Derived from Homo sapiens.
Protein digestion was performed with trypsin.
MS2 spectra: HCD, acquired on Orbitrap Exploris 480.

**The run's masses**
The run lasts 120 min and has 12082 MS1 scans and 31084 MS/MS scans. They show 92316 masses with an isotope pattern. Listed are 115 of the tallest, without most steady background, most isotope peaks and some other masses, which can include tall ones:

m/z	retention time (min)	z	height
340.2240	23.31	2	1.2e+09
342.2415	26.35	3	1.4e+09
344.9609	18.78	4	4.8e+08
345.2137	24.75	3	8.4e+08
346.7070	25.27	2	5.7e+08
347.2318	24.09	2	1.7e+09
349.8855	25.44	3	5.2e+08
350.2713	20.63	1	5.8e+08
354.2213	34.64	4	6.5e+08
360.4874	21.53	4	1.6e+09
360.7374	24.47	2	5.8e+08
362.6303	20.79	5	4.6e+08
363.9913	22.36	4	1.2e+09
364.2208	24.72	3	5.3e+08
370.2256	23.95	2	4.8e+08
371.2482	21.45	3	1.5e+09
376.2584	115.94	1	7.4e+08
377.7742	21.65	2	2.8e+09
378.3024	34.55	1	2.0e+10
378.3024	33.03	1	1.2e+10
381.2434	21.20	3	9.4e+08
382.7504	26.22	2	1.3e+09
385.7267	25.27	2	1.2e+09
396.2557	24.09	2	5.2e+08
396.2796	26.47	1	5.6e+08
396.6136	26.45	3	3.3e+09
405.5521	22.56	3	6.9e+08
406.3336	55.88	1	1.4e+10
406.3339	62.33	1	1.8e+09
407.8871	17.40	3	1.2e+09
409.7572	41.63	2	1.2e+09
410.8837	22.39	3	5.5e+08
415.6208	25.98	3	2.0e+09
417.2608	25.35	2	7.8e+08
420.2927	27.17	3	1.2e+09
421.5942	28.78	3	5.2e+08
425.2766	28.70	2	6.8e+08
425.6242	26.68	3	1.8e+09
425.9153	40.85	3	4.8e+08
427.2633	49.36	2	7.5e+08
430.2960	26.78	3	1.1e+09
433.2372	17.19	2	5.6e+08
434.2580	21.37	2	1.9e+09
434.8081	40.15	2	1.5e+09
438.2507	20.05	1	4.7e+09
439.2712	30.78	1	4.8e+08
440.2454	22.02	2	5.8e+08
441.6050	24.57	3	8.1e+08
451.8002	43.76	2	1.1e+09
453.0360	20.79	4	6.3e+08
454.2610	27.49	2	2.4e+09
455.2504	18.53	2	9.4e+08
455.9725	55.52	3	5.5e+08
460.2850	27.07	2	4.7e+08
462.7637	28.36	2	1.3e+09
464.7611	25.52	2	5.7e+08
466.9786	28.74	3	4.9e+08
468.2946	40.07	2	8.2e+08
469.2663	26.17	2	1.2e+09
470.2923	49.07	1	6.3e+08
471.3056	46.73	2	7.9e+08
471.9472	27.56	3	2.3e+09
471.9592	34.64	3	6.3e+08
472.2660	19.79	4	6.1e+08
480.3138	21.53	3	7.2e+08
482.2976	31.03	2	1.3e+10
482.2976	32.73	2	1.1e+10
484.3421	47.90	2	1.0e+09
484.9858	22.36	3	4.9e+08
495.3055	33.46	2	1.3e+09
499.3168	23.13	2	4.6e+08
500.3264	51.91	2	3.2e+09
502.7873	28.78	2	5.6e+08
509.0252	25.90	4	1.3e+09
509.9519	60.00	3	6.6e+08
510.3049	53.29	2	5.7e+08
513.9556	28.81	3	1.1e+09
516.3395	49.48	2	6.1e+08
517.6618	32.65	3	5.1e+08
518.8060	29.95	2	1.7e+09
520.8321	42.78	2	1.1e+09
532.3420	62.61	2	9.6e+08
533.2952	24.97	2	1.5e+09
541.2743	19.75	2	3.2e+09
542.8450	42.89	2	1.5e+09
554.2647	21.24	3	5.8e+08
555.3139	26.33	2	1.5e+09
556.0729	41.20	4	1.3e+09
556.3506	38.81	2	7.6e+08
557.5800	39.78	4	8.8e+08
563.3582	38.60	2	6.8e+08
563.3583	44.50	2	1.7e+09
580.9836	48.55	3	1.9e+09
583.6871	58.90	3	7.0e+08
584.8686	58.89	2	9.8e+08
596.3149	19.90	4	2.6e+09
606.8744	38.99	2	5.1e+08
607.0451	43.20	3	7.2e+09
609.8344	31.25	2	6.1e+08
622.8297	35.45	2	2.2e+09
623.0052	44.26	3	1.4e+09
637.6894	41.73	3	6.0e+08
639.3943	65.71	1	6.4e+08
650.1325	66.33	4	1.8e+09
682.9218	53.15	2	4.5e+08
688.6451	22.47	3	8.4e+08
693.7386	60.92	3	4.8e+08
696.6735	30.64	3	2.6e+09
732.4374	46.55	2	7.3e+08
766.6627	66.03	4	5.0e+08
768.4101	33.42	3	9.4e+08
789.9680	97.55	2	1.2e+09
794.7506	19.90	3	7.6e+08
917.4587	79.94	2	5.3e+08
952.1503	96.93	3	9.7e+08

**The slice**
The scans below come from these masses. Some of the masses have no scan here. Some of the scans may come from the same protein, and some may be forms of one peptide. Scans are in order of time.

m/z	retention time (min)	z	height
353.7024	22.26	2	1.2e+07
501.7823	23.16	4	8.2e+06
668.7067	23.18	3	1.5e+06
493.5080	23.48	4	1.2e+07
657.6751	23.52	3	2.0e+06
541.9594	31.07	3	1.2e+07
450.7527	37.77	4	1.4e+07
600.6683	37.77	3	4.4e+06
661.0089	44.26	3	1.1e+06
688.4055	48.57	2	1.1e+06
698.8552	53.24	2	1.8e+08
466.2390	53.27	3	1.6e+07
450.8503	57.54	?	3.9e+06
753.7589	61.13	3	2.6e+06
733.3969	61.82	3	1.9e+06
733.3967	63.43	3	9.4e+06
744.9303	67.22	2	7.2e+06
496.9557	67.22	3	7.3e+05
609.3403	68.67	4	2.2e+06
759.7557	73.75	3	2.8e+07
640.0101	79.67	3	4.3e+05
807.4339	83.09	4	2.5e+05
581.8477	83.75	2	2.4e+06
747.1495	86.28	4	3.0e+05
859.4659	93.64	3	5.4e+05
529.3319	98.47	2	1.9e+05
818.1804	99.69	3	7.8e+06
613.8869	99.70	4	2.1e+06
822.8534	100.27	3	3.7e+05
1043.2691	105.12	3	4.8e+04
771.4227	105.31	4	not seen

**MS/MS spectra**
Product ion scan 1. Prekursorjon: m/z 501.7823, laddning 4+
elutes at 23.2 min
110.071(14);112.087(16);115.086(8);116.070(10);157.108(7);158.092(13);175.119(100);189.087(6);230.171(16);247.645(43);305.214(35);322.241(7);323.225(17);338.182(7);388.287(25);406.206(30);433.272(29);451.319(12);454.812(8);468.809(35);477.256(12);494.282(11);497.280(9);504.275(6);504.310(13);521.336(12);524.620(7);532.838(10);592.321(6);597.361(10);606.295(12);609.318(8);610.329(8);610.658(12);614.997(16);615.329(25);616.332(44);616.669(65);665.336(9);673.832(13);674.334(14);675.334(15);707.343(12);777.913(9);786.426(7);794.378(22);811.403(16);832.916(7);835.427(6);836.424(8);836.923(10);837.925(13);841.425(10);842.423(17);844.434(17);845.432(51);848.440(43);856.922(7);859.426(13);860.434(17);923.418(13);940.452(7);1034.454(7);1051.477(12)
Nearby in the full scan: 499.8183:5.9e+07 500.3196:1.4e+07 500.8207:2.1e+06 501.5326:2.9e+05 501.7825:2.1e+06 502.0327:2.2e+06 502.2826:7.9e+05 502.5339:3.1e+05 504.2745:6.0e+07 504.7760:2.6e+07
Possible identities:
1) (tmtpro)-QAK(tmtpro)QESTEYRR, near certain, 99%
Protein: Vimentin (VIM, P08670)
Assigned peaks: 112.087 R-NH3 immonium; 157.108 y1-H2O; 158.092 y1-NH3; 175.119 y1; 247.645 y3++; 305.214 whole tag; 406.206 y6++; 433.272 b1; 468.809 b3++; 477.256 y3-NH3; 494.282 y3; 497.280 parent-H2O++++; 504.310 b2; 524.620 y10+++; 532.838 b4++; 597.361 b5++; 606.295 y4-NH3; 707.343 y5-NH3; 777.913 y10-NH3++; 786.426 y10++; 794.378 y6-NH3; 811.403 y6; 923.418 y7-NH3; 940.452 y7; 1051.477 y8-NH3

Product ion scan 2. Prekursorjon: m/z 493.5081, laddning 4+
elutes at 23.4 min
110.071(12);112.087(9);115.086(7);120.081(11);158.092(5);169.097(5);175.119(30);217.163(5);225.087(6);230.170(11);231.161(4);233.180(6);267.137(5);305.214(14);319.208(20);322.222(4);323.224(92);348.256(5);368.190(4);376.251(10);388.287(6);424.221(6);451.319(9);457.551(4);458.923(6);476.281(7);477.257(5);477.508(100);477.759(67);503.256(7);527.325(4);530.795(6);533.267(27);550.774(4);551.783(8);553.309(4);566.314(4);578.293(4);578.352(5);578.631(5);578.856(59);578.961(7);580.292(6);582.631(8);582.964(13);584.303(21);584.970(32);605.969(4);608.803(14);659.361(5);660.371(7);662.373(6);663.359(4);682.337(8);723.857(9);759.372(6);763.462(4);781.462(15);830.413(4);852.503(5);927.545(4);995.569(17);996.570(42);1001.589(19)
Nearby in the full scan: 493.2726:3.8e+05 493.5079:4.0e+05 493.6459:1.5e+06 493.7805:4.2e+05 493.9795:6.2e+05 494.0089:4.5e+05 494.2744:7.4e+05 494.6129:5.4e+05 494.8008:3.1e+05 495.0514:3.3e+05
Possible identities:
1) (tmtpro)-RM(ox)FGGPGTASRPSSSR, near certain, 99%
Protein: Vimentin (VIM, P08670)
Assigned peaks: 112.087 R-NH3 immonium; 120.081 F immonium; 158.092 y1-NH3; 175.119 y1; 231.161 b1++; 267.137 y5++; 305.214 whole tag; 368.190 y11+++; 424.221 y8++; 477.508 parent-CH4SO++++; 477.759 parent-CH4SO++++ isotope; 503.256 y10++; 533.267 y5; 551.783 y11++; 580.292 y12++; 608.803 y13++; 682.337 y14++; 759.372 y7-NH3; 830.413 y8-NH3

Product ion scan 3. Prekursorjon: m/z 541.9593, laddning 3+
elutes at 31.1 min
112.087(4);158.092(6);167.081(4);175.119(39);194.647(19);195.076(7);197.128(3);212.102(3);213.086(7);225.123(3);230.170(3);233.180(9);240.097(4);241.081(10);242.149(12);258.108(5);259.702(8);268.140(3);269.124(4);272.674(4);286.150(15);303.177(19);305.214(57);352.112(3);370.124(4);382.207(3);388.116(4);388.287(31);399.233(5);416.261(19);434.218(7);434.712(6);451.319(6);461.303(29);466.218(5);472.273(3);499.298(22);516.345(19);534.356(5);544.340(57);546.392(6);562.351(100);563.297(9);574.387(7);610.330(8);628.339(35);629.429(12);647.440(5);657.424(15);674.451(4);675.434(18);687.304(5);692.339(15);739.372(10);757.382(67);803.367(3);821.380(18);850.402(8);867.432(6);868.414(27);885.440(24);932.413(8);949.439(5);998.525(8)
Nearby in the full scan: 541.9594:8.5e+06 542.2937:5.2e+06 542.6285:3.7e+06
Possible identities:
1) EK(tmtpro)LQEEM(ox)LQR, near certain, 99%
Protein: Vimentin (VIM, P08670)
Assigned peaks: 112.087 R-NH3 immonium; 158.092 y1-NH3; 175.119 y1; 240.097 internal-QE-H2O; 242.149 internal-LQ; 258.108 internal-QE; 272.674 b2-H2O++; 286.150 y2-NH3; 303.177 y2; 305.214 whole tag; 399.233 y3-NH3; 416.261 y3; 466.218 y7-H2O++; 499.298 y4-CH4SO; 534.356 a2; 544.340 b2-H2O; 546.392 internal-K(tmtpro)L; 562.351 b2; 563.297 y4; 628.339 y5-CH4SO; 647.440 a3; 657.424 b3-H2O; 674.451 internal-K(tmtpro)LQ; 675.434 b3; 692.339 y5; 757.382 y6-CH4SO; 803.367 y6-H2O; 821.380 y6; 885.440 y7-CH4SO; 932.413 y7-NH3; 949.439 y7; 998.525 y8-CH4SO

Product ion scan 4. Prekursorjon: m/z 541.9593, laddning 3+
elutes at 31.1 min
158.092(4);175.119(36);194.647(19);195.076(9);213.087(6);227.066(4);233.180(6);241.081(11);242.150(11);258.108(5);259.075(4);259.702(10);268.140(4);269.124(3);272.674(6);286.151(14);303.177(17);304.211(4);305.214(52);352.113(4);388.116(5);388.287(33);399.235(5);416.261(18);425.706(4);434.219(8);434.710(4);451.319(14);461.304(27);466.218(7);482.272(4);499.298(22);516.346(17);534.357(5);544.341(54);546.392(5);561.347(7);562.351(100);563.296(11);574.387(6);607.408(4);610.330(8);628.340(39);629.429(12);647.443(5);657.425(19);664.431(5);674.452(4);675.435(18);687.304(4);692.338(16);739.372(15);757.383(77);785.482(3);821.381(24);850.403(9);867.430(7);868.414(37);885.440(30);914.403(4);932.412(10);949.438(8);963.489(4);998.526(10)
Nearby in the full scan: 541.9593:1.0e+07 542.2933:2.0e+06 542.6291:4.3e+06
Same precursor as scan 3 and at about the same time. The peaks in common include that scan's b3, y1, y2, y3, y4, y5, y6 and y7.
Possible identities:
1) EK(tmtpro)LQEEM(ox)LQR, near certain, 99%
Protein: Vimentin (VIM, P08670)
Assigned peaks: 158.092 y1-NH3; 175.119 y1; 272.674 b2-H2O++; 286.151 y2-NH3; 303.177 y2; 305.214 whole tag; 399.235 y3-NH3; 416.261 y3; 466.218 y7-H2O++; 499.298 y4-CH4SO; 534.357 a2; 544.341 b2-H2O; 562.351 b2; 563.296 y4; 628.340 y5-CH4SO; 647.443 a3; 657.425 b3-H2O; 674.452 internal-K(tmtpro)LQ; 675.435 b3; 692.338 y5; 757.383 y6-CH4SO; 785.482 b4-H2O; 821.381 y6; 885.440 y7-CH4SO; 932.412 y7-NH3; 949.438 y7; 998.526 y8-CH4SO

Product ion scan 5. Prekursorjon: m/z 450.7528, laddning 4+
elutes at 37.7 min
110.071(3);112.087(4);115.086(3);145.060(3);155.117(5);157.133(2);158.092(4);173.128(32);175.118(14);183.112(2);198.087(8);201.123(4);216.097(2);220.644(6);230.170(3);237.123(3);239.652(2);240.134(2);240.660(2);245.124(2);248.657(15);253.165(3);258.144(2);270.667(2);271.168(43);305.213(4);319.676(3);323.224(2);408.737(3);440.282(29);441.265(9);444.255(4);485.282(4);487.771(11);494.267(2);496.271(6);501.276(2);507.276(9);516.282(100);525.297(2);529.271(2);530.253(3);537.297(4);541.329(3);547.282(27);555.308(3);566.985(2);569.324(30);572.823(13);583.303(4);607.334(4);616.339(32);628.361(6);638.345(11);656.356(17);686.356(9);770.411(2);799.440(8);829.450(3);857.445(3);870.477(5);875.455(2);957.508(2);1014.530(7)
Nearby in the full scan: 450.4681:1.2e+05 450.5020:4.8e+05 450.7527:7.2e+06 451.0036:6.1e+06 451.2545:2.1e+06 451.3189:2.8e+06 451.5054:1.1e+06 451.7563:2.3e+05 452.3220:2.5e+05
Possible identities:
1) (tmtpro)-TYSLGSALRPSTSR, near certain, 99%
Protein: Vimentin (VIM, P08670)
Assigned peaks: 112.087 R-NH3 immonium; 145.060 internal-GS; 158.092 y1-NH3; 173.128 internal-SL-CO; 175.118 y1; 183.112 internal-SL-H2O; 198.087 internal-GSA-H2O; 201.123 internal-SL; 216.097 internal-GSA; 240.134 internal-SLG-H2O; 245.124 y2-NH3; 258.144 internal-SLG; 305.213 whole tag; 408.737 y7++; 444.255 y8++; 487.771 y9++; 507.276 y10-H2O++; 516.282 y10++; 529.271 y5-H2O; 530.253 y5-NH3; 541.329 a2; 547.282 y5; 569.324 b2; 572.823 y11++; 607.334 y12-H2O++; 616.339 y12++; 628.361 a3; 638.345 b3-H2O; 656.356 b3; 686.356 y6-NH3; 799.440 y7-NH3; 870.477 y8-NH3; 957.508 y9-NH3; 1014.530 y10-NH3

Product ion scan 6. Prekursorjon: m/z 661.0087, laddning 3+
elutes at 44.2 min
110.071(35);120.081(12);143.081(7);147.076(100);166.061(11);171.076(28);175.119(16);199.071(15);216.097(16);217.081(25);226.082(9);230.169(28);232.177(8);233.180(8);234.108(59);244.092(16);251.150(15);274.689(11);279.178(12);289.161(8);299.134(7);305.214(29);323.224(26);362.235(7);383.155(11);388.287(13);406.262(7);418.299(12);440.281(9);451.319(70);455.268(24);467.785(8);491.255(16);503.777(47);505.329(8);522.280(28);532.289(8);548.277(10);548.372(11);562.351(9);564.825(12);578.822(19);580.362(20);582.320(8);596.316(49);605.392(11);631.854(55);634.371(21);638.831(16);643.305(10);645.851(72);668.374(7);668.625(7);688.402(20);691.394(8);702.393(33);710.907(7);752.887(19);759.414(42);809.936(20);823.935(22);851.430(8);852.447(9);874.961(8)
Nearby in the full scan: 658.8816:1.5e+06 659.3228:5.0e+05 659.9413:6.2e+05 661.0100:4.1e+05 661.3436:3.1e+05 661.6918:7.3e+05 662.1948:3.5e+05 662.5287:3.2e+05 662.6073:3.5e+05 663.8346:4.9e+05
Possible identities:
1) (tmtpro)-TVETRDGQVINETSQ, near certain, 99%
Protein: Vimentin (VIM, P08670)
Assigned peaks: 147.076 y1; 216.097 y2-H2O; 217.081 y2-NH3; 234.108 y2; 305.214 whole tag; 406.262 b1; 503.777 b6++; 505.329 b2; 532.289 b7++; 596.316 b8++; 634.371 b3; 645.851 b9++; 702.393 b10++; 759.414 b11++; 823.935 b12++

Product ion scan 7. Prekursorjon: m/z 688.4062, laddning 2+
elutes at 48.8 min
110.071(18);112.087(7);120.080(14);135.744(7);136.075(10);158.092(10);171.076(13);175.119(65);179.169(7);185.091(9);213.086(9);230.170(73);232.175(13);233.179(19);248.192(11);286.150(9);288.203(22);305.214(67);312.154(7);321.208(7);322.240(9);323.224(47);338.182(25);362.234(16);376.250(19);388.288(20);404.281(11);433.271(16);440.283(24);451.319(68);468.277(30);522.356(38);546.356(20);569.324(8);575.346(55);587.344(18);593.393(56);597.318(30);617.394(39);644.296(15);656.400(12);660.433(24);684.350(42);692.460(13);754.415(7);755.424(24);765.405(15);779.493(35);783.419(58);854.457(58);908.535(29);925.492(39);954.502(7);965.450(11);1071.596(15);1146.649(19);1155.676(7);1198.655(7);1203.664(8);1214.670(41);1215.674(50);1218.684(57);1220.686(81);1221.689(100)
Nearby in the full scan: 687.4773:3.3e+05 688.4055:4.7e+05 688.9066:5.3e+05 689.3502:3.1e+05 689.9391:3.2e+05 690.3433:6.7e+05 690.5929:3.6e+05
Possible identities:
1) (tmtpro)-YESVAAK(tmtpro), near certain, 99%
Protein: Vimentin (VIM, P08670)
Assigned peaks: 136.075 Y immonium; 305.214 whole tag; 440.283 a1; 451.319 y1; 468.277 b1; 522.356 y2; 569.324 a2; 593.393 y3; 597.318 b2; 684.350 b3; 692.460 y4; 755.424 a4; 765.405 b4-H2O; 779.493 y5; 783.419 b4; 854.457 b5; 908.535 y6; 925.492 b6

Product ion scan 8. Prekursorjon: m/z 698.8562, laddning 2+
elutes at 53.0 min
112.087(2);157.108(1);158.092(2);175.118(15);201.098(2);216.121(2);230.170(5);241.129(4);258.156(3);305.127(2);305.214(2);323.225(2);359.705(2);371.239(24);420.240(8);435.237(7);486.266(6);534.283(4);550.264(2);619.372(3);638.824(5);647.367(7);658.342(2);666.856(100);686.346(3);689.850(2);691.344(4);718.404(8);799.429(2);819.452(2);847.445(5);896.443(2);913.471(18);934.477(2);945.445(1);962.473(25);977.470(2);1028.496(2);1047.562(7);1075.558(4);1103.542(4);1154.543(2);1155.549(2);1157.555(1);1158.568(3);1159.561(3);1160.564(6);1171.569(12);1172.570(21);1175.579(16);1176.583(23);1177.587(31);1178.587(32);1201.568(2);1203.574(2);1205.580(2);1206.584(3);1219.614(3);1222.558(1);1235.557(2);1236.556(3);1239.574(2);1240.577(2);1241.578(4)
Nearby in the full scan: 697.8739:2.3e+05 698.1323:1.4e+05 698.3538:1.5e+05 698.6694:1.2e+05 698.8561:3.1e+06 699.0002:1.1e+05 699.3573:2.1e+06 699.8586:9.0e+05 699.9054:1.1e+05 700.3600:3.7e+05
Possible identities:
1) (tmtpro)-DNLAEDIM(ox)R, near certain, 99%
Protein: Vimentin (VIM, P08670)
Assigned peaks: 112.087 R-NH3 immonium; 157.108 y1-H2O; 158.092 y1-NH3; 175.118 y1; 258.156 y2-CH4SO; 305.127 y2-NH3; 305.214 whole tag; 371.239 y3-CH4SO; 420.240 b1; 435.237 y3; 486.266 y4-CH4SO; 534.283 b2; 550.264 y4; 619.372 a3; 647.367 b3; 666.856 parent-CH4SO++; 686.346 y6-CH4SO; 689.850 parent-H2O++; 718.404 b4; 799.429 y7-CH4SO; 819.452 a5; 847.445 b5; 913.471 y8-CH4SO; 934.477 a6; 945.445 b6-NH3; 962.473 b6; 977.470 y8; 1047.562 a7; 1075.558 b7

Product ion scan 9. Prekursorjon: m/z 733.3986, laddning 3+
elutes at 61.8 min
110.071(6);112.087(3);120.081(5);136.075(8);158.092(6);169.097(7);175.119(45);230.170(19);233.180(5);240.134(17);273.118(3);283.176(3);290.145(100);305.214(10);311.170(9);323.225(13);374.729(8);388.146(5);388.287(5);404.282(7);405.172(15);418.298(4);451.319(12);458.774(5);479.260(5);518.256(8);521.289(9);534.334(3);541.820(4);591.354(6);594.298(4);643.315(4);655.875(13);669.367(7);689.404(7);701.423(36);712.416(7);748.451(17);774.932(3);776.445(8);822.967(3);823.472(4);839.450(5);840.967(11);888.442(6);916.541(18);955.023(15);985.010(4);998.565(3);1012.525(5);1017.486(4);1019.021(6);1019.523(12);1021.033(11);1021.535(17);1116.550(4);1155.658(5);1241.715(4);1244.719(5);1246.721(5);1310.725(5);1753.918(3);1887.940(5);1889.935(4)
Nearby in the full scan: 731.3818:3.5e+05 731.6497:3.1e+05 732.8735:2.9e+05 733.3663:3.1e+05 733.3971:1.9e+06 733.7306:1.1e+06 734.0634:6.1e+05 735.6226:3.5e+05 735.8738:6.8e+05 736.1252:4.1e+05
Possible identities:
1) (tmtpro)-TN(deam)EK(tmtpro)VELQELN(deam)DR, near certain, 98%
Protein: Vimentin (VIM, P08670) (or a close relative)
Assigned peaks: 112.087 R-NH3 immonium; 158.092 y1-NH3; 175.119 y1; 273.118 y2-NH3; 290.145 y2; 305.214 whole tag; 388.146 y3-NH3; 405.172 y3; 518.256 y4; 521.289 b2; 541.820 b4++; 591.354 b5++; 655.875 b6++; 712.416 b7++; 774.932 y10++; 776.445 b8++; 839.450 y11++; 840.967 b9++; 888.442 y7; 955.023 b11++; 1017.486 y8; 1116.550 y9

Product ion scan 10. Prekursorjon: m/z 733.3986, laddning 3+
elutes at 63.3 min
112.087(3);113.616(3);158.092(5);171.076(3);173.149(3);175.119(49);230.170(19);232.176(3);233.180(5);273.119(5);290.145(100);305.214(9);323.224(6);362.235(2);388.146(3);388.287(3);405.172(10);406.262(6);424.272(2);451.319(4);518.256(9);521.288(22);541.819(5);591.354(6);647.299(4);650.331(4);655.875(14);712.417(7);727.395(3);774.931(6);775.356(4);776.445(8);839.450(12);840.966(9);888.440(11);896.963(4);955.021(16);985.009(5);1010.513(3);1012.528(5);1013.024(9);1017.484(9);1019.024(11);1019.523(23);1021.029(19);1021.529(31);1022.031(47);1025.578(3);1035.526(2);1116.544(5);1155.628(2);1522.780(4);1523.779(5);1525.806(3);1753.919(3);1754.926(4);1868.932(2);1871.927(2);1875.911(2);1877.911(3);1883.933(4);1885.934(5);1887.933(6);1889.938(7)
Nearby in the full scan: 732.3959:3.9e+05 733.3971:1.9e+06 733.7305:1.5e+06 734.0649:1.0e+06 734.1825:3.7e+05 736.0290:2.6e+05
Same precursor as scan 9, but 2 min later. Shared peaks include that scan's y2, y3, y4, y7, y8, y9, y10++ and y11++.
Possible identities:
1) (tmtpro)-TN(deam)EK(tmtpro)VELQELN(deam)DR, near certain, 99%
Protein: Vimentin (VIM, P08670) (or a close relative)
Assigned peaks: 112.087 R-NH3 immonium; 158.092 y1-NH3; 175.119 y1; 273.119 y2-NH3; 290.145 y2; 305.214 whole tag; 388.146 y3-NH3; 405.172 y3; 406.262 b1; 518.256 y4; 521.288 b2; 541.819 b4++; 591.354 b5++; 647.299 y5; 650.331 b3; 655.875 b6++; 712.417 b7++; 727.395 parent-H2O+++; 774.931 y10++; 775.356 y6; 776.445 b8++; 839.450 y11++; 840.966 b9++; 888.440 y7; 896.963 y12++; 955.021 b11++; 1012.528 b12++; 1013.024 b12++ isotope; 1017.484 y8; 1116.544 y9

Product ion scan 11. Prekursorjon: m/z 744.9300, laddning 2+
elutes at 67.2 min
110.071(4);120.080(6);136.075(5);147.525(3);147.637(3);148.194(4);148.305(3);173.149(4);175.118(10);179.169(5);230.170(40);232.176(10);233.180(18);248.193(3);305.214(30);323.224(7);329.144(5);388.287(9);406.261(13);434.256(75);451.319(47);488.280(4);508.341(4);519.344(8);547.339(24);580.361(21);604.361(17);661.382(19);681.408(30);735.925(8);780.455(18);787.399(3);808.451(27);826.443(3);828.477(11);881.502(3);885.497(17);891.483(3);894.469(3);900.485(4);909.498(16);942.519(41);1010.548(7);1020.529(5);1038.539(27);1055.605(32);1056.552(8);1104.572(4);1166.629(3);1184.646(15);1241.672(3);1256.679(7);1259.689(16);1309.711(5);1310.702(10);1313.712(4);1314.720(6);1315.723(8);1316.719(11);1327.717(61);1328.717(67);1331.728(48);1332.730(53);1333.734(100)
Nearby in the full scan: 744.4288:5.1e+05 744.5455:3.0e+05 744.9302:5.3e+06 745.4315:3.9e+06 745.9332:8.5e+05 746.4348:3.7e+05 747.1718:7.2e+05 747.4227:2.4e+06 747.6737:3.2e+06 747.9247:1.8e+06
Possible identities:
1) (tmtpro)-ELGGFTEK(tmtpro), near certain, 99%
Protein: Translocator protein (TSPO, P30536)
Assigned peaks: 120.080 F immonium; 305.214 whole tag; 406.261 a1; 434.256 b1; 451.319 y1; 519.344 a2; 547.339 b2; 580.361 y2; 604.361 b3; 661.382 b4; 681.408 y3; 735.925 parent-H2O++; 780.455 a5; 808.451 b5; 828.477 y4; 881.502 a6; 885.497 y5; 891.483 b6-H2O; 909.498 b6; 942.519 y6; 1010.548 a7; 1020.529 b7-H2O; 1038.539 b7; 1055.605 y7

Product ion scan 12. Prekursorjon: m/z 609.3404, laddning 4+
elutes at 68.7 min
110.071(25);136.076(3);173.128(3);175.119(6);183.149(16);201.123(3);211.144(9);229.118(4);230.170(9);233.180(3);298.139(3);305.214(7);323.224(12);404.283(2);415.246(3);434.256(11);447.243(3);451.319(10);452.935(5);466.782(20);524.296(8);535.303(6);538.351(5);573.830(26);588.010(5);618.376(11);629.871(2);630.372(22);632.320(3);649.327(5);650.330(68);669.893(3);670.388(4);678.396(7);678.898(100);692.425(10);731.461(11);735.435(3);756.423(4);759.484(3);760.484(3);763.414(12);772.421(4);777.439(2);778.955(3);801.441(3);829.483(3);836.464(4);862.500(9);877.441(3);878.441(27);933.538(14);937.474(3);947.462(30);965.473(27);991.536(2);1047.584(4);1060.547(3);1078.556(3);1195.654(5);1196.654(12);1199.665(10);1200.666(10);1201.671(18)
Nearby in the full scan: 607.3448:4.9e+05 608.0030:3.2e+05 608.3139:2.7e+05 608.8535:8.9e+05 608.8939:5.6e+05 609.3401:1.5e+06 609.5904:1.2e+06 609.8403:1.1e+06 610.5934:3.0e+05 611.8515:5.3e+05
Possible identities:
1) (tmtpro)-ETN(deam)LDSLPLVDTHSK(tmtpro)R, near certain, 99%
Protein: Vimentin (VIM, P08670)
Assigned peaks: 110.071 H immonium; 173.128 internal-SL-CO; 175.119 y1; 183.149 internal-LP-CO; 201.123 internal-SL; 211.144 internal-LP; 229.118 internal-N(deam)L; 305.214 whole tag; 434.256 b1; 452.935 y9+++; 466.782 y5++; 524.296 y6++; 535.303 b2; 573.830 y7++; 630.372 y8++; 632.320 b3-H2O; 650.330 b3; 669.893 y9-H2O++; 670.388 y9-NH3++; 678.898 y9++; 735.435 y10++; 763.414 b4; 778.955 y11++; 836.464 y12++; 878.441 b5; 937.474 a6; 947.462 b6-H2O; 965.473 b6; 1047.584 y6; 1060.547 b7-H2O; 1078.556 b7

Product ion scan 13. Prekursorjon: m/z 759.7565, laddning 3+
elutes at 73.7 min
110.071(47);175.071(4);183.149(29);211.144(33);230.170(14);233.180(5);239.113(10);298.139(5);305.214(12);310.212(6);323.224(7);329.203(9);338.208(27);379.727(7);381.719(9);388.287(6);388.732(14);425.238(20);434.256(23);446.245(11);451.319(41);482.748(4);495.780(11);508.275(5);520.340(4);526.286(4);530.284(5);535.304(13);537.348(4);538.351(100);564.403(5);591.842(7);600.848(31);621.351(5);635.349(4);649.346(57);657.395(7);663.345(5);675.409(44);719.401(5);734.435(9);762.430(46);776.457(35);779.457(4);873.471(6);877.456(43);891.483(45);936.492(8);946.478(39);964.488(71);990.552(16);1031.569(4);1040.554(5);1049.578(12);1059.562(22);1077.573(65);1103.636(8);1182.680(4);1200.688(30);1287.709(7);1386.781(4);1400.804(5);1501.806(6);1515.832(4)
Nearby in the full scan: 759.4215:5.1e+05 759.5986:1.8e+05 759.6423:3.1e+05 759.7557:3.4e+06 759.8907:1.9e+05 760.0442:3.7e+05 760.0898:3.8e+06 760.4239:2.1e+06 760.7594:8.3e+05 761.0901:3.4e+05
Possible identities:
1) (tmtpro)-ETNLDSLPLVDTHSK(tmtpro), near certain, 99%
Protein: Vimentin (VIM, P08670)
Assigned peaks: 110.071 H immonium; 183.149 internal-LP-CO; 211.144 internal-LP; 239.113 internal-TH; 305.214 whole tag; 310.212 internal-PLV; 329.203 y3-H2O++; 338.208 y3++; 379.727 y4-H2O++; 388.732 y4++; 425.238 internal-PLVD; 434.256 b1; 446.245 y5++; 451.319 y1; 495.780 y6++; 520.340 y2-H2O; 526.286 internal-PLVDT; 535.304 b2; 538.351 y2; 591.842 y8-H2O++; 600.848 y8++; 621.351 a3; 649.346 b3; 657.395 y9++; 663.345 internal-PLVDTH; 675.409 y3; 734.435 a4; 762.430 b4; 776.457 y4; 873.471 y5-H2O; 877.456 b5; 891.483 y5; 936.492 a6; 946.478 b6-H2O; 964.488 b6; 990.552 y6; 1049.578 a7; 1059.562 b7-H2O; 1077.573 b7; 1103.636 y7; 1182.680 y8-H2O; 1200.688 y8; 1287.709 b9; 1386.781 b10; 1400.804 y10; 1501.806 b11; 1515.832 y11

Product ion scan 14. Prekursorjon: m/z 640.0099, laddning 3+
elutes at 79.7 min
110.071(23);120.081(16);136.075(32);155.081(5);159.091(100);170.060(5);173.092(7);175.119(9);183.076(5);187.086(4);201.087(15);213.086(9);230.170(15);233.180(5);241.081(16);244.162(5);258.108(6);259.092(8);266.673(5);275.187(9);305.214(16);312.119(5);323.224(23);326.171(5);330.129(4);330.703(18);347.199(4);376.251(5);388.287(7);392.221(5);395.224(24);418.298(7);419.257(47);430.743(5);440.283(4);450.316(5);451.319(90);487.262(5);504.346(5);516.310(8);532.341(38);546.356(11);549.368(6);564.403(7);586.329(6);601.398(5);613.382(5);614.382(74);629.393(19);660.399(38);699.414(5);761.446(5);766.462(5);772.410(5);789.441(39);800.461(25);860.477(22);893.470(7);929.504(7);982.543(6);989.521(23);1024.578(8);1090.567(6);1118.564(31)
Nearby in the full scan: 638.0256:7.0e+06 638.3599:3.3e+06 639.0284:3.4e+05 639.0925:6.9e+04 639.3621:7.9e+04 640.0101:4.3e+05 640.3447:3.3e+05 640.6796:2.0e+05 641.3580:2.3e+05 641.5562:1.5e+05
Possible identities:
1) (tmtpro)-NLQEAEEWYK(tmtpro), near certain, 99%
Protein: Vimentin (VIM, P08670) (or a close relative)
Assigned peaks: 136.075 Y immonium; 159.091 W immonium; 173.092 internal-EA-CO; 183.076 internal-EA-H2O; 201.087 internal-EA; 241.081 internal-EE-H2O; 258.108 internal-QE; 259.092 internal-EE; 305.214 whole tag; 312.119 internal-EAE-H2O; 330.129 internal-EAE; 392.221 y3-NH3++; 419.257 b1; 451.319 y1; 504.346 a2; 532.341 b2; 614.382 y2; 660.399 b3; 761.446 a4; 772.410 b4-NH3; 789.441 b4; 800.461 y3; 860.477 b5; 929.504 y4; 989.521 b6; 1090.567 a7; 1118.564 b7

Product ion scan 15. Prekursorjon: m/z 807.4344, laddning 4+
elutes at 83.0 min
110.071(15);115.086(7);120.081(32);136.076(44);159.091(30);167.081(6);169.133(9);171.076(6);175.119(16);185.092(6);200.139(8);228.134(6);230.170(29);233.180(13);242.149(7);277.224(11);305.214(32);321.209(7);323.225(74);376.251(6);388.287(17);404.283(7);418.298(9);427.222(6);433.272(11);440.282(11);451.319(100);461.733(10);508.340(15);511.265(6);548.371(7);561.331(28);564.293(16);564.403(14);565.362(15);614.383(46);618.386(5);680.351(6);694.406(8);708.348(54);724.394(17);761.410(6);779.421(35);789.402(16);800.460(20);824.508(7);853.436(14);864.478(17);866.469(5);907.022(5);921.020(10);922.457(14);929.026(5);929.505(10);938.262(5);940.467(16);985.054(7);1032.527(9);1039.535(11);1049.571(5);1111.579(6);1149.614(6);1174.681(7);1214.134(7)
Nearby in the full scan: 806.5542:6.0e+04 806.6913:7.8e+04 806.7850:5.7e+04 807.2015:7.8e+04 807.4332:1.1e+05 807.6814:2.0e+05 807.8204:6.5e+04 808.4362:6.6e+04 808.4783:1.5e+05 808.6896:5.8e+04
Against scan 14, the neutral mass is about 1308.70 Da heavier. Recurring here: that scan's y1, y2, y3 and y4.
Possible identities:
1) (tmtpro)-QQYESVAAK(tmtpro)NLQEAEEWYK(tmtpro), near certain, 99%
Protein: Vimentin (VIM, P08670)
Assigned peaks: 136.076 Y immonium; 159.091 W immonium; 200.139 internal-NL-CO; 228.134 internal-NL; 242.149 internal-LQ; 305.214 whole tag; 433.272 b1; 451.319 y1; 561.331 b2; 614.383 y2; 618.386 internal-AK(tmtpro)N; 724.394 b3; 800.460 y3; 853.436 b4; 864.478 b10++; 921.020 b11++; 922.457 b5-H2O; 929.505 y4; 940.467 b5; 985.054 b12++; 1039.535 b6; 1049.571 b13++; 1111.579 y6-H2O; 1149.614 b15++; 1214.134 b16++

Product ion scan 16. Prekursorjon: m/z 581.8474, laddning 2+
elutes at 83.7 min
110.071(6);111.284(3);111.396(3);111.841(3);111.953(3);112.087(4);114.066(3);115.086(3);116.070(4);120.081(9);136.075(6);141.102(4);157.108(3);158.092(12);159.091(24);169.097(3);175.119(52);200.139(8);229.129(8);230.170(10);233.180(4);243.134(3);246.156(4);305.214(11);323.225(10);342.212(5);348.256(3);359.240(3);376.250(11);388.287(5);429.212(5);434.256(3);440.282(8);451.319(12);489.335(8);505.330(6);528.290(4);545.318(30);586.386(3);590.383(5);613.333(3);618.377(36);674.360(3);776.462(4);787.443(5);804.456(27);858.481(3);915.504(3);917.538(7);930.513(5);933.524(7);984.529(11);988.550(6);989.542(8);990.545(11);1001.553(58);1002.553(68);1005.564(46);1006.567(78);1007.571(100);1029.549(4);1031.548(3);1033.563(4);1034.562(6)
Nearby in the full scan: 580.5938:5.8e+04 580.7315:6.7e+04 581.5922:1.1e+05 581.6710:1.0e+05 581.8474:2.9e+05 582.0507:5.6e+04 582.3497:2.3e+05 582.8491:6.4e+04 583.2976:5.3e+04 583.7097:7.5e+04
Possible identities:
1) (tmtpro)-ALEWLAR, near certain, 99%
Protein: Immunoglobulin mu heavy chain (P0DOX6) (or a close relative)
Assigned peaks: 112.087 R-NH3 immonium; 157.108 y1-H2O; 158.092 y1-NH3; 159.091 W immonium; 175.119 y1; 229.129 y2-NH3; 246.156 y2; 305.214 whole tag; 342.212 y3-NH3; 348.256 a1; 359.240 y3; 376.250 b1; 429.212 internal-LEW; 489.335 b2; 528.290 y4-NH3; 545.318 y4; 590.383 a3; 618.377 b3; 674.360 y5; 776.462 a4; 787.443 y6; 804.456 b4; 917.538 b5

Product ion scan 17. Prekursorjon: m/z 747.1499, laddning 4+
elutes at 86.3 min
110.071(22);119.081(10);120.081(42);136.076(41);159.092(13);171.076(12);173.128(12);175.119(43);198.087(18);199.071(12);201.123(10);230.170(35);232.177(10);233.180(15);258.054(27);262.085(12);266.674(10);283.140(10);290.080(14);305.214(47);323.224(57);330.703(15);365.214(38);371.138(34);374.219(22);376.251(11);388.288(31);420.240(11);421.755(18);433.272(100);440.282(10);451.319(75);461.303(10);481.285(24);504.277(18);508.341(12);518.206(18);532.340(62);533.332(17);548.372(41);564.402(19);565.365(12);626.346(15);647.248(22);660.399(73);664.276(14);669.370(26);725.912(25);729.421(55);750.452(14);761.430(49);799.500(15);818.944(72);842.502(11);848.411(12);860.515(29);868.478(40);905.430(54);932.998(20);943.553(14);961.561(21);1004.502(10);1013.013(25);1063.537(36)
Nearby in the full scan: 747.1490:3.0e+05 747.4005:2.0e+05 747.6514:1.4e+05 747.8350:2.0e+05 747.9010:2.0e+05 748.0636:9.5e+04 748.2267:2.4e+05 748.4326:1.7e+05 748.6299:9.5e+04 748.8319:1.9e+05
Possible identities:
1) (tmtpro)-QVQSLTC(cam)EVDALK(tmtpro)GTNESLER, near certain, 99%
Protein: Vimentin (VIM, P08670)
Assigned peaks: 173.128 internal-SL-CO; 175.119 y1; 201.123 internal-SL; 262.085 internal-TC(cam); 290.080 internal-C(cam)E; 305.214 whole tag; 433.272 b1; 504.277 y4; 532.340 b2; 660.399 b3; 669.370 y9++; 725.912 y10++; 729.421 b4-H2O; 761.430 y11++; 818.944 y12++; 842.502 b5-H2O; 848.411 y7; 860.515 b5; 868.478 y13++; 905.430 y8; 932.998 y14++; 943.553 b6-H2O; 961.561 b6; 1004.502 y15-NH3++; 1013.013 y15++; 1063.537 y16++

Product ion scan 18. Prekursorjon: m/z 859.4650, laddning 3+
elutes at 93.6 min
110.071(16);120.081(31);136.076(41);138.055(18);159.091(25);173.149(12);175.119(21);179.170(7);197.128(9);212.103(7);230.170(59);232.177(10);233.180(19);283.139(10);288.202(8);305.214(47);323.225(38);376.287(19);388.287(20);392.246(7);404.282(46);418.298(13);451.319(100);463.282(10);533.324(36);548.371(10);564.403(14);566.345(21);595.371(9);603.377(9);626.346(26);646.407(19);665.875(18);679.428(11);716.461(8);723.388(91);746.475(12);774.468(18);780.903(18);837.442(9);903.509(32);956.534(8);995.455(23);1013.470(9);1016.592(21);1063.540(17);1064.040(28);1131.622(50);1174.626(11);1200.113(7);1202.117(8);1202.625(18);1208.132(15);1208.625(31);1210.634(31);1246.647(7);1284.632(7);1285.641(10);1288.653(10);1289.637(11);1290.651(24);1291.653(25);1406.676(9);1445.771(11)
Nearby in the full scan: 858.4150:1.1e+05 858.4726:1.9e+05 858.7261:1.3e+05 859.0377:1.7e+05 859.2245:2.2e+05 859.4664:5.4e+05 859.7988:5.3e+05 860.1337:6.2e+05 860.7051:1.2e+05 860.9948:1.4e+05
Possible identities:
1) (tmtpro)-VELQELN(deam)DRFANYIDK(tmtpro), near certain, 99%
Protein: Vimentin (VIM, P08670)
Assigned peaks: 120.081 F immonium; 136.076 Y immonium; 305.214 whole tag; 376.287 a1; 404.282 b1; 451.319 y1; 533.324 b2; 566.345 y2; 646.407 b3; 665.875 y8++; 679.428 y3; 723.388 y9++; 746.475 a4; 774.468 b4; 780.903 y10++; 837.442 y11++; 903.509 b5; 956.534 y5; 1016.592 b6; 1063.540 b15++; 1064.040 b15++ isotope; 1131.622 b7; 1246.647 b8; 1445.771 y9

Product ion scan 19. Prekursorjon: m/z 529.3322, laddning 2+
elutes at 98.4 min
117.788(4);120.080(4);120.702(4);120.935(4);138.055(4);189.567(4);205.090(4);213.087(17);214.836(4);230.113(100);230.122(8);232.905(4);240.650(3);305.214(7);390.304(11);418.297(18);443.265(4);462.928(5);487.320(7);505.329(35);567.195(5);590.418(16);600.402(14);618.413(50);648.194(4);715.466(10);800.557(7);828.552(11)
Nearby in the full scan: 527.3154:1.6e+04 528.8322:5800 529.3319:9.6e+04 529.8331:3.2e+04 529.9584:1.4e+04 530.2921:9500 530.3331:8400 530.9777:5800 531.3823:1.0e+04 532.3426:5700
Possible identities:
1) (tmtpro)-ISLPLPN, near certain, 98%
Protein: Vimentin (VIM, P08670) (or a close relative)
Assigned peaks: 213.087 y2-NH3; 230.113 y2; 305.214 whole tag; 390.304 a1; 418.297 b1; 487.320 b2-H2O; 505.329 b2; 590.418 a3; 600.402 b3-H2O; 618.413 b3; 715.466 b4; 800.557 a5; 828.552 b5

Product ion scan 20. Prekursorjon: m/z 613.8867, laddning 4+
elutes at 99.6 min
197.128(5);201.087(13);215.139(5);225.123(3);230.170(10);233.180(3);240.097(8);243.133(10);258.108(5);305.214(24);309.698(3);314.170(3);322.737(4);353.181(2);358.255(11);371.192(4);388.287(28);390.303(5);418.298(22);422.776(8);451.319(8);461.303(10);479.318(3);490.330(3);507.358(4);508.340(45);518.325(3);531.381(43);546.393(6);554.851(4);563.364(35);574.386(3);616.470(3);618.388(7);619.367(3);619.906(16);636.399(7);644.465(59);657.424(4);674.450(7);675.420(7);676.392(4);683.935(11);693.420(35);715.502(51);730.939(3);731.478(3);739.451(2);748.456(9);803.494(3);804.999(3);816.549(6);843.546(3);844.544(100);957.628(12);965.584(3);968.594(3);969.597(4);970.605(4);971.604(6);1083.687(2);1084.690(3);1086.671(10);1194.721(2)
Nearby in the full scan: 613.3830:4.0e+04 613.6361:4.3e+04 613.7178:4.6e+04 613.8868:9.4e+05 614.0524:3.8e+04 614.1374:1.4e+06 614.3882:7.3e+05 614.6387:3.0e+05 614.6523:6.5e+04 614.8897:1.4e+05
Possible identities:
1) (tmtpro)-ILLAELEQLK(tmtpro)GQGK(tmtpro), near certain, 99%
Protein: Vimentin (VIM, P08670)
Assigned peaks: 201.087 internal-AE; 215.139 internal-EL-CO; 225.123 internal-EL-H2O; 240.097 internal-EQ-H2O; 243.133 internal-EL; 258.108 internal-EQ; 305.214 whole tag; 314.170 internal-LAE; 353.181 internal-LEQ-H2O; 371.192 internal-LEQ; 390.303 a1; 418.298 b1; 451.319 y1; 490.330 y2-H2O; 508.340 y2; 531.381 b2; 546.393 internal-LK(tmtpro); 554.851 y5-NH3++; 563.364 y5++; 616.470 a3; 618.388 y3-H2O; 619.367 y3-NH3; 619.906 y6++; 636.399 y3; 644.465 b3; 674.450 internal-QLK(tmtpro); 675.420 y7-NH3++; 676.392 y4-NH3; 683.935 y7++; 693.420 y4; 715.502 b4; 739.451 y8-H2O++; 748.456 y8++; 803.494 internal-EQLK(tmtpro); 804.999 y9++; 816.549 a5; 844.544 b5; 957.628 b6; 1086.671 b7

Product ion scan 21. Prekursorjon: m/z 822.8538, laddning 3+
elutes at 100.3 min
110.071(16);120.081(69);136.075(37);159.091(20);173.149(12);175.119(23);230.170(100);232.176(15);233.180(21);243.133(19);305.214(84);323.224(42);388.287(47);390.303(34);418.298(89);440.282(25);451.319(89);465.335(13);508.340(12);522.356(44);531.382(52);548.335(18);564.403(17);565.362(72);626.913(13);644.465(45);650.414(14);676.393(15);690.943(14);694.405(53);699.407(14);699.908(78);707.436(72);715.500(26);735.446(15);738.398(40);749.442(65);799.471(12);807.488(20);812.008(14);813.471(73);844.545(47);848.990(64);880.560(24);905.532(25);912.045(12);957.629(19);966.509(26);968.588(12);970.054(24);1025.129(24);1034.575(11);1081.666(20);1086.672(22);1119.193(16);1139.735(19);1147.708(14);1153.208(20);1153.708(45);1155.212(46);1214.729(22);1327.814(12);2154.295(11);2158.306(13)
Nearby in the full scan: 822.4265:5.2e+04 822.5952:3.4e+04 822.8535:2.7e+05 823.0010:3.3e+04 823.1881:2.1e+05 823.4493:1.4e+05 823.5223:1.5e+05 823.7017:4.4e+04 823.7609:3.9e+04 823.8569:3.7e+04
Possible identities: not identified

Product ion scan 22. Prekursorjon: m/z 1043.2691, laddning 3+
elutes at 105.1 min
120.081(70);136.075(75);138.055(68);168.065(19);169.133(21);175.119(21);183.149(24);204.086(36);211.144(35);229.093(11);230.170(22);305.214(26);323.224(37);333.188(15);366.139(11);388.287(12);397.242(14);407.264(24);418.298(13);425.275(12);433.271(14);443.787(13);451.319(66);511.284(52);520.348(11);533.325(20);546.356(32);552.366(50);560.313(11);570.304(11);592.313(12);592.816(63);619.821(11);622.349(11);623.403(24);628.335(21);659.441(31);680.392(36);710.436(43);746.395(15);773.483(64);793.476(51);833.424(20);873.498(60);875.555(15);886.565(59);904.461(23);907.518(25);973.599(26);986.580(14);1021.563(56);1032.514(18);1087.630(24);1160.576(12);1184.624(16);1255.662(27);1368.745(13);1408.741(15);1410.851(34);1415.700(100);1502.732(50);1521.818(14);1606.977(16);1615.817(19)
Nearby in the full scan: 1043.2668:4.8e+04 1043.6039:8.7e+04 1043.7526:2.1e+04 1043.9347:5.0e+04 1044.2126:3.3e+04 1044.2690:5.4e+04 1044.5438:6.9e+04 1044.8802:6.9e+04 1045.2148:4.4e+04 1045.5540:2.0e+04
Possible identities:
1) (tmtpro)-GAILNISSGSGM(ox)LPVPLLTIYSATK(tmtpro), near certain, 99%
Protein: Very-long-chain 3-oxoacyl-CoA reductase (HSD17B12, Q53GQ0)
Assigned peaks: 136.075 Y immonium; 305.214 whole tag; 407.264 internal-LPVP; 425.275 internal-PLLT; 433.271 b2; 451.319 y1; 520.348 internal-PVPLL; 546.356 b3; 552.366 y2; 623.403 y3; 659.441 b4; 710.436 y4; 773.483 b5; 873.498 y5; 886.565 b6; 973.599 b7; 986.580 y6; 1087.630 y7; 1408.741 b12; 1410.851 y10; 1521.818 b13; 1606.977 y12
Likely co-fragmented peptide: (tmtpro)-IDFLNNYALFLSPSAQQASWQVSAR (3+, m/z 1044.21): 175.119 y1; 333.188 y3; 533.325 b2; 560.313 y5; 680.392 b3; 746.395 y6; 793.476 b4; 833.424 y7; 904.461 y8; 907.518 b5; 1021.563 b6; 1032.514 y9; 1160.576 y10; 1184.624 b7; 1255.662 b8; 1368.745 b9; 1415.700 y13; 1502.732 y14; 1615.817 y15

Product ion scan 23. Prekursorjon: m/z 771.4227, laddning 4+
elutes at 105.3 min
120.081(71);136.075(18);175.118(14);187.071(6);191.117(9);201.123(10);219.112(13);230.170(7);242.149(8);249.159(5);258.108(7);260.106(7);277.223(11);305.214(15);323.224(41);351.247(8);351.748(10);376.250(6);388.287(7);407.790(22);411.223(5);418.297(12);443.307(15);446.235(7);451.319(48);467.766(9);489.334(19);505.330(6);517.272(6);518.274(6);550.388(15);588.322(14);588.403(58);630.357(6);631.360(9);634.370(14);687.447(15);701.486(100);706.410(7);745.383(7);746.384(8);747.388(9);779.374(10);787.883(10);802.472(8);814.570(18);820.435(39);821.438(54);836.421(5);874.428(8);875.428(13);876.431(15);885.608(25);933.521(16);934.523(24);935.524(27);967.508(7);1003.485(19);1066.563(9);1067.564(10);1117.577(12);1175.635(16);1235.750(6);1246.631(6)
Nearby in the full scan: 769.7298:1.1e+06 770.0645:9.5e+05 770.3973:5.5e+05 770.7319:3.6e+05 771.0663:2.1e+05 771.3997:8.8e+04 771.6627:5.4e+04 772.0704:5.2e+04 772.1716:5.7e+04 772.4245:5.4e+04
Possible identities: unassigned

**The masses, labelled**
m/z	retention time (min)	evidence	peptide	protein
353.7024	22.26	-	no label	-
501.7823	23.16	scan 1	(tmtpro)-QAK(tmtpro)QESTEYRR	VIM
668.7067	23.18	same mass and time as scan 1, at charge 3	(tmtpro)-QAK(tmtpro)QESTEYRR	VIM
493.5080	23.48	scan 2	(tmtpro)-RM(ox)FGGPGTASRPSSSR	VIM
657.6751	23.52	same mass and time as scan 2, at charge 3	(tmtpro)-RM(ox)FGGPGTASRPSSSR	VIM
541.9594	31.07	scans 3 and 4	EK(tmtpro)LQEEM(ox)LQR	VIM
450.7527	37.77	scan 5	(tmtpro)-TYSLGSALRPSTSR	VIM
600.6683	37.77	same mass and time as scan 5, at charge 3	(tmtpro)-TYSLGSALRPSTSR	VIM
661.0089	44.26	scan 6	(tmtpro)-TVETRDGQVINETSQ	VIM
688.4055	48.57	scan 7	(tmtpro)-YESVAAK(tmtpro)	VIM
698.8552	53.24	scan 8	(tmtpro)-DNLAEDIM(ox)R	VIM
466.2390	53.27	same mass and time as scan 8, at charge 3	(tmtpro)-DNLAEDIM(ox)R	VIM
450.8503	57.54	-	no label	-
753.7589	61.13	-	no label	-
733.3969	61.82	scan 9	(tmtpro)-TN(deam)EK(tmtpro)VELQELN(deam)DR	VIM (or a close relative)
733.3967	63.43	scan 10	(tmtpro)-TN(deam)EK(tmtpro)VELQELN(deam)DR	VIM (or a close relative)
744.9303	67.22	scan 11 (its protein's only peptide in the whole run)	(tmtpro)-ELGGFTEK(tmtpro)	TSPO (rests on one peptide)
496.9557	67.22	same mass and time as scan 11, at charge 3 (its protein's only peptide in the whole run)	(tmtpro)-ELGGFTEK(tmtpro)	TSPO (rests on one peptide)
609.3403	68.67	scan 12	(tmtpro)-ETN(deam)LDSLPLVDTHSK(tmtpro)R	VIM
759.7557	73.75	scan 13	(tmtpro)-ETNLDSLPLVDTHSK(tmtpro)	VIM
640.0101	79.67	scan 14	(tmtpro)-NLQEAEEWYK(tmtpro)	VIM (or a close relative)
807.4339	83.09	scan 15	(tmtpro)-QQYESVAAK(tmtpro)NLQEAEEWYK(tmtpro)	VIM
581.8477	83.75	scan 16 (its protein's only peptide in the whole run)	(tmtpro)-ALEWLAR	Immunoglobulin mu heavy chain (P0DOX6) (or a close relative) (rests on one peptide)
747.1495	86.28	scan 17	(tmtpro)-QVQSLTC(cam)EVDALK(tmtpro)GTNESLER	VIM
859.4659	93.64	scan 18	(tmtpro)-VELQELN(deam)DRFANYIDK(tmtpro)	VIM
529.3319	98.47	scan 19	(tmtpro)-ISLPLPN	VIM (or a close relative)
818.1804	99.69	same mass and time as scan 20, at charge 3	(tmtpro)-ILLAELEQLK(tmtpro)GQGK(tmtpro)	VIM
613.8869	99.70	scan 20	(tmtpro)-ILLAELEQLK(tmtpro)GQGK(tmtpro)	VIM
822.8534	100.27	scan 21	no label	-
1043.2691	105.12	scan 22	(tmtpro)-GAILNISSGSGM(ox)LPVPLLTIYSATK(tmtpro)	HSD17B12
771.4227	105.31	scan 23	no label	-

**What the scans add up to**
- Scans 1, 2, 3, 4, 5, 6, 7, 8, 9, 10, 12, 13, 14, 15, 17, 18, 19 and 20: 16 peptides of Vimentin (VIM, P08670). These scans cover residues 13-28, 37-50, 101-120, 130-143, 176-184, 187-196, 274-292, 311-342, 411-417, 425-440 and 446-460 of its 466 residues. 3 of the peptides could also come from a close relative.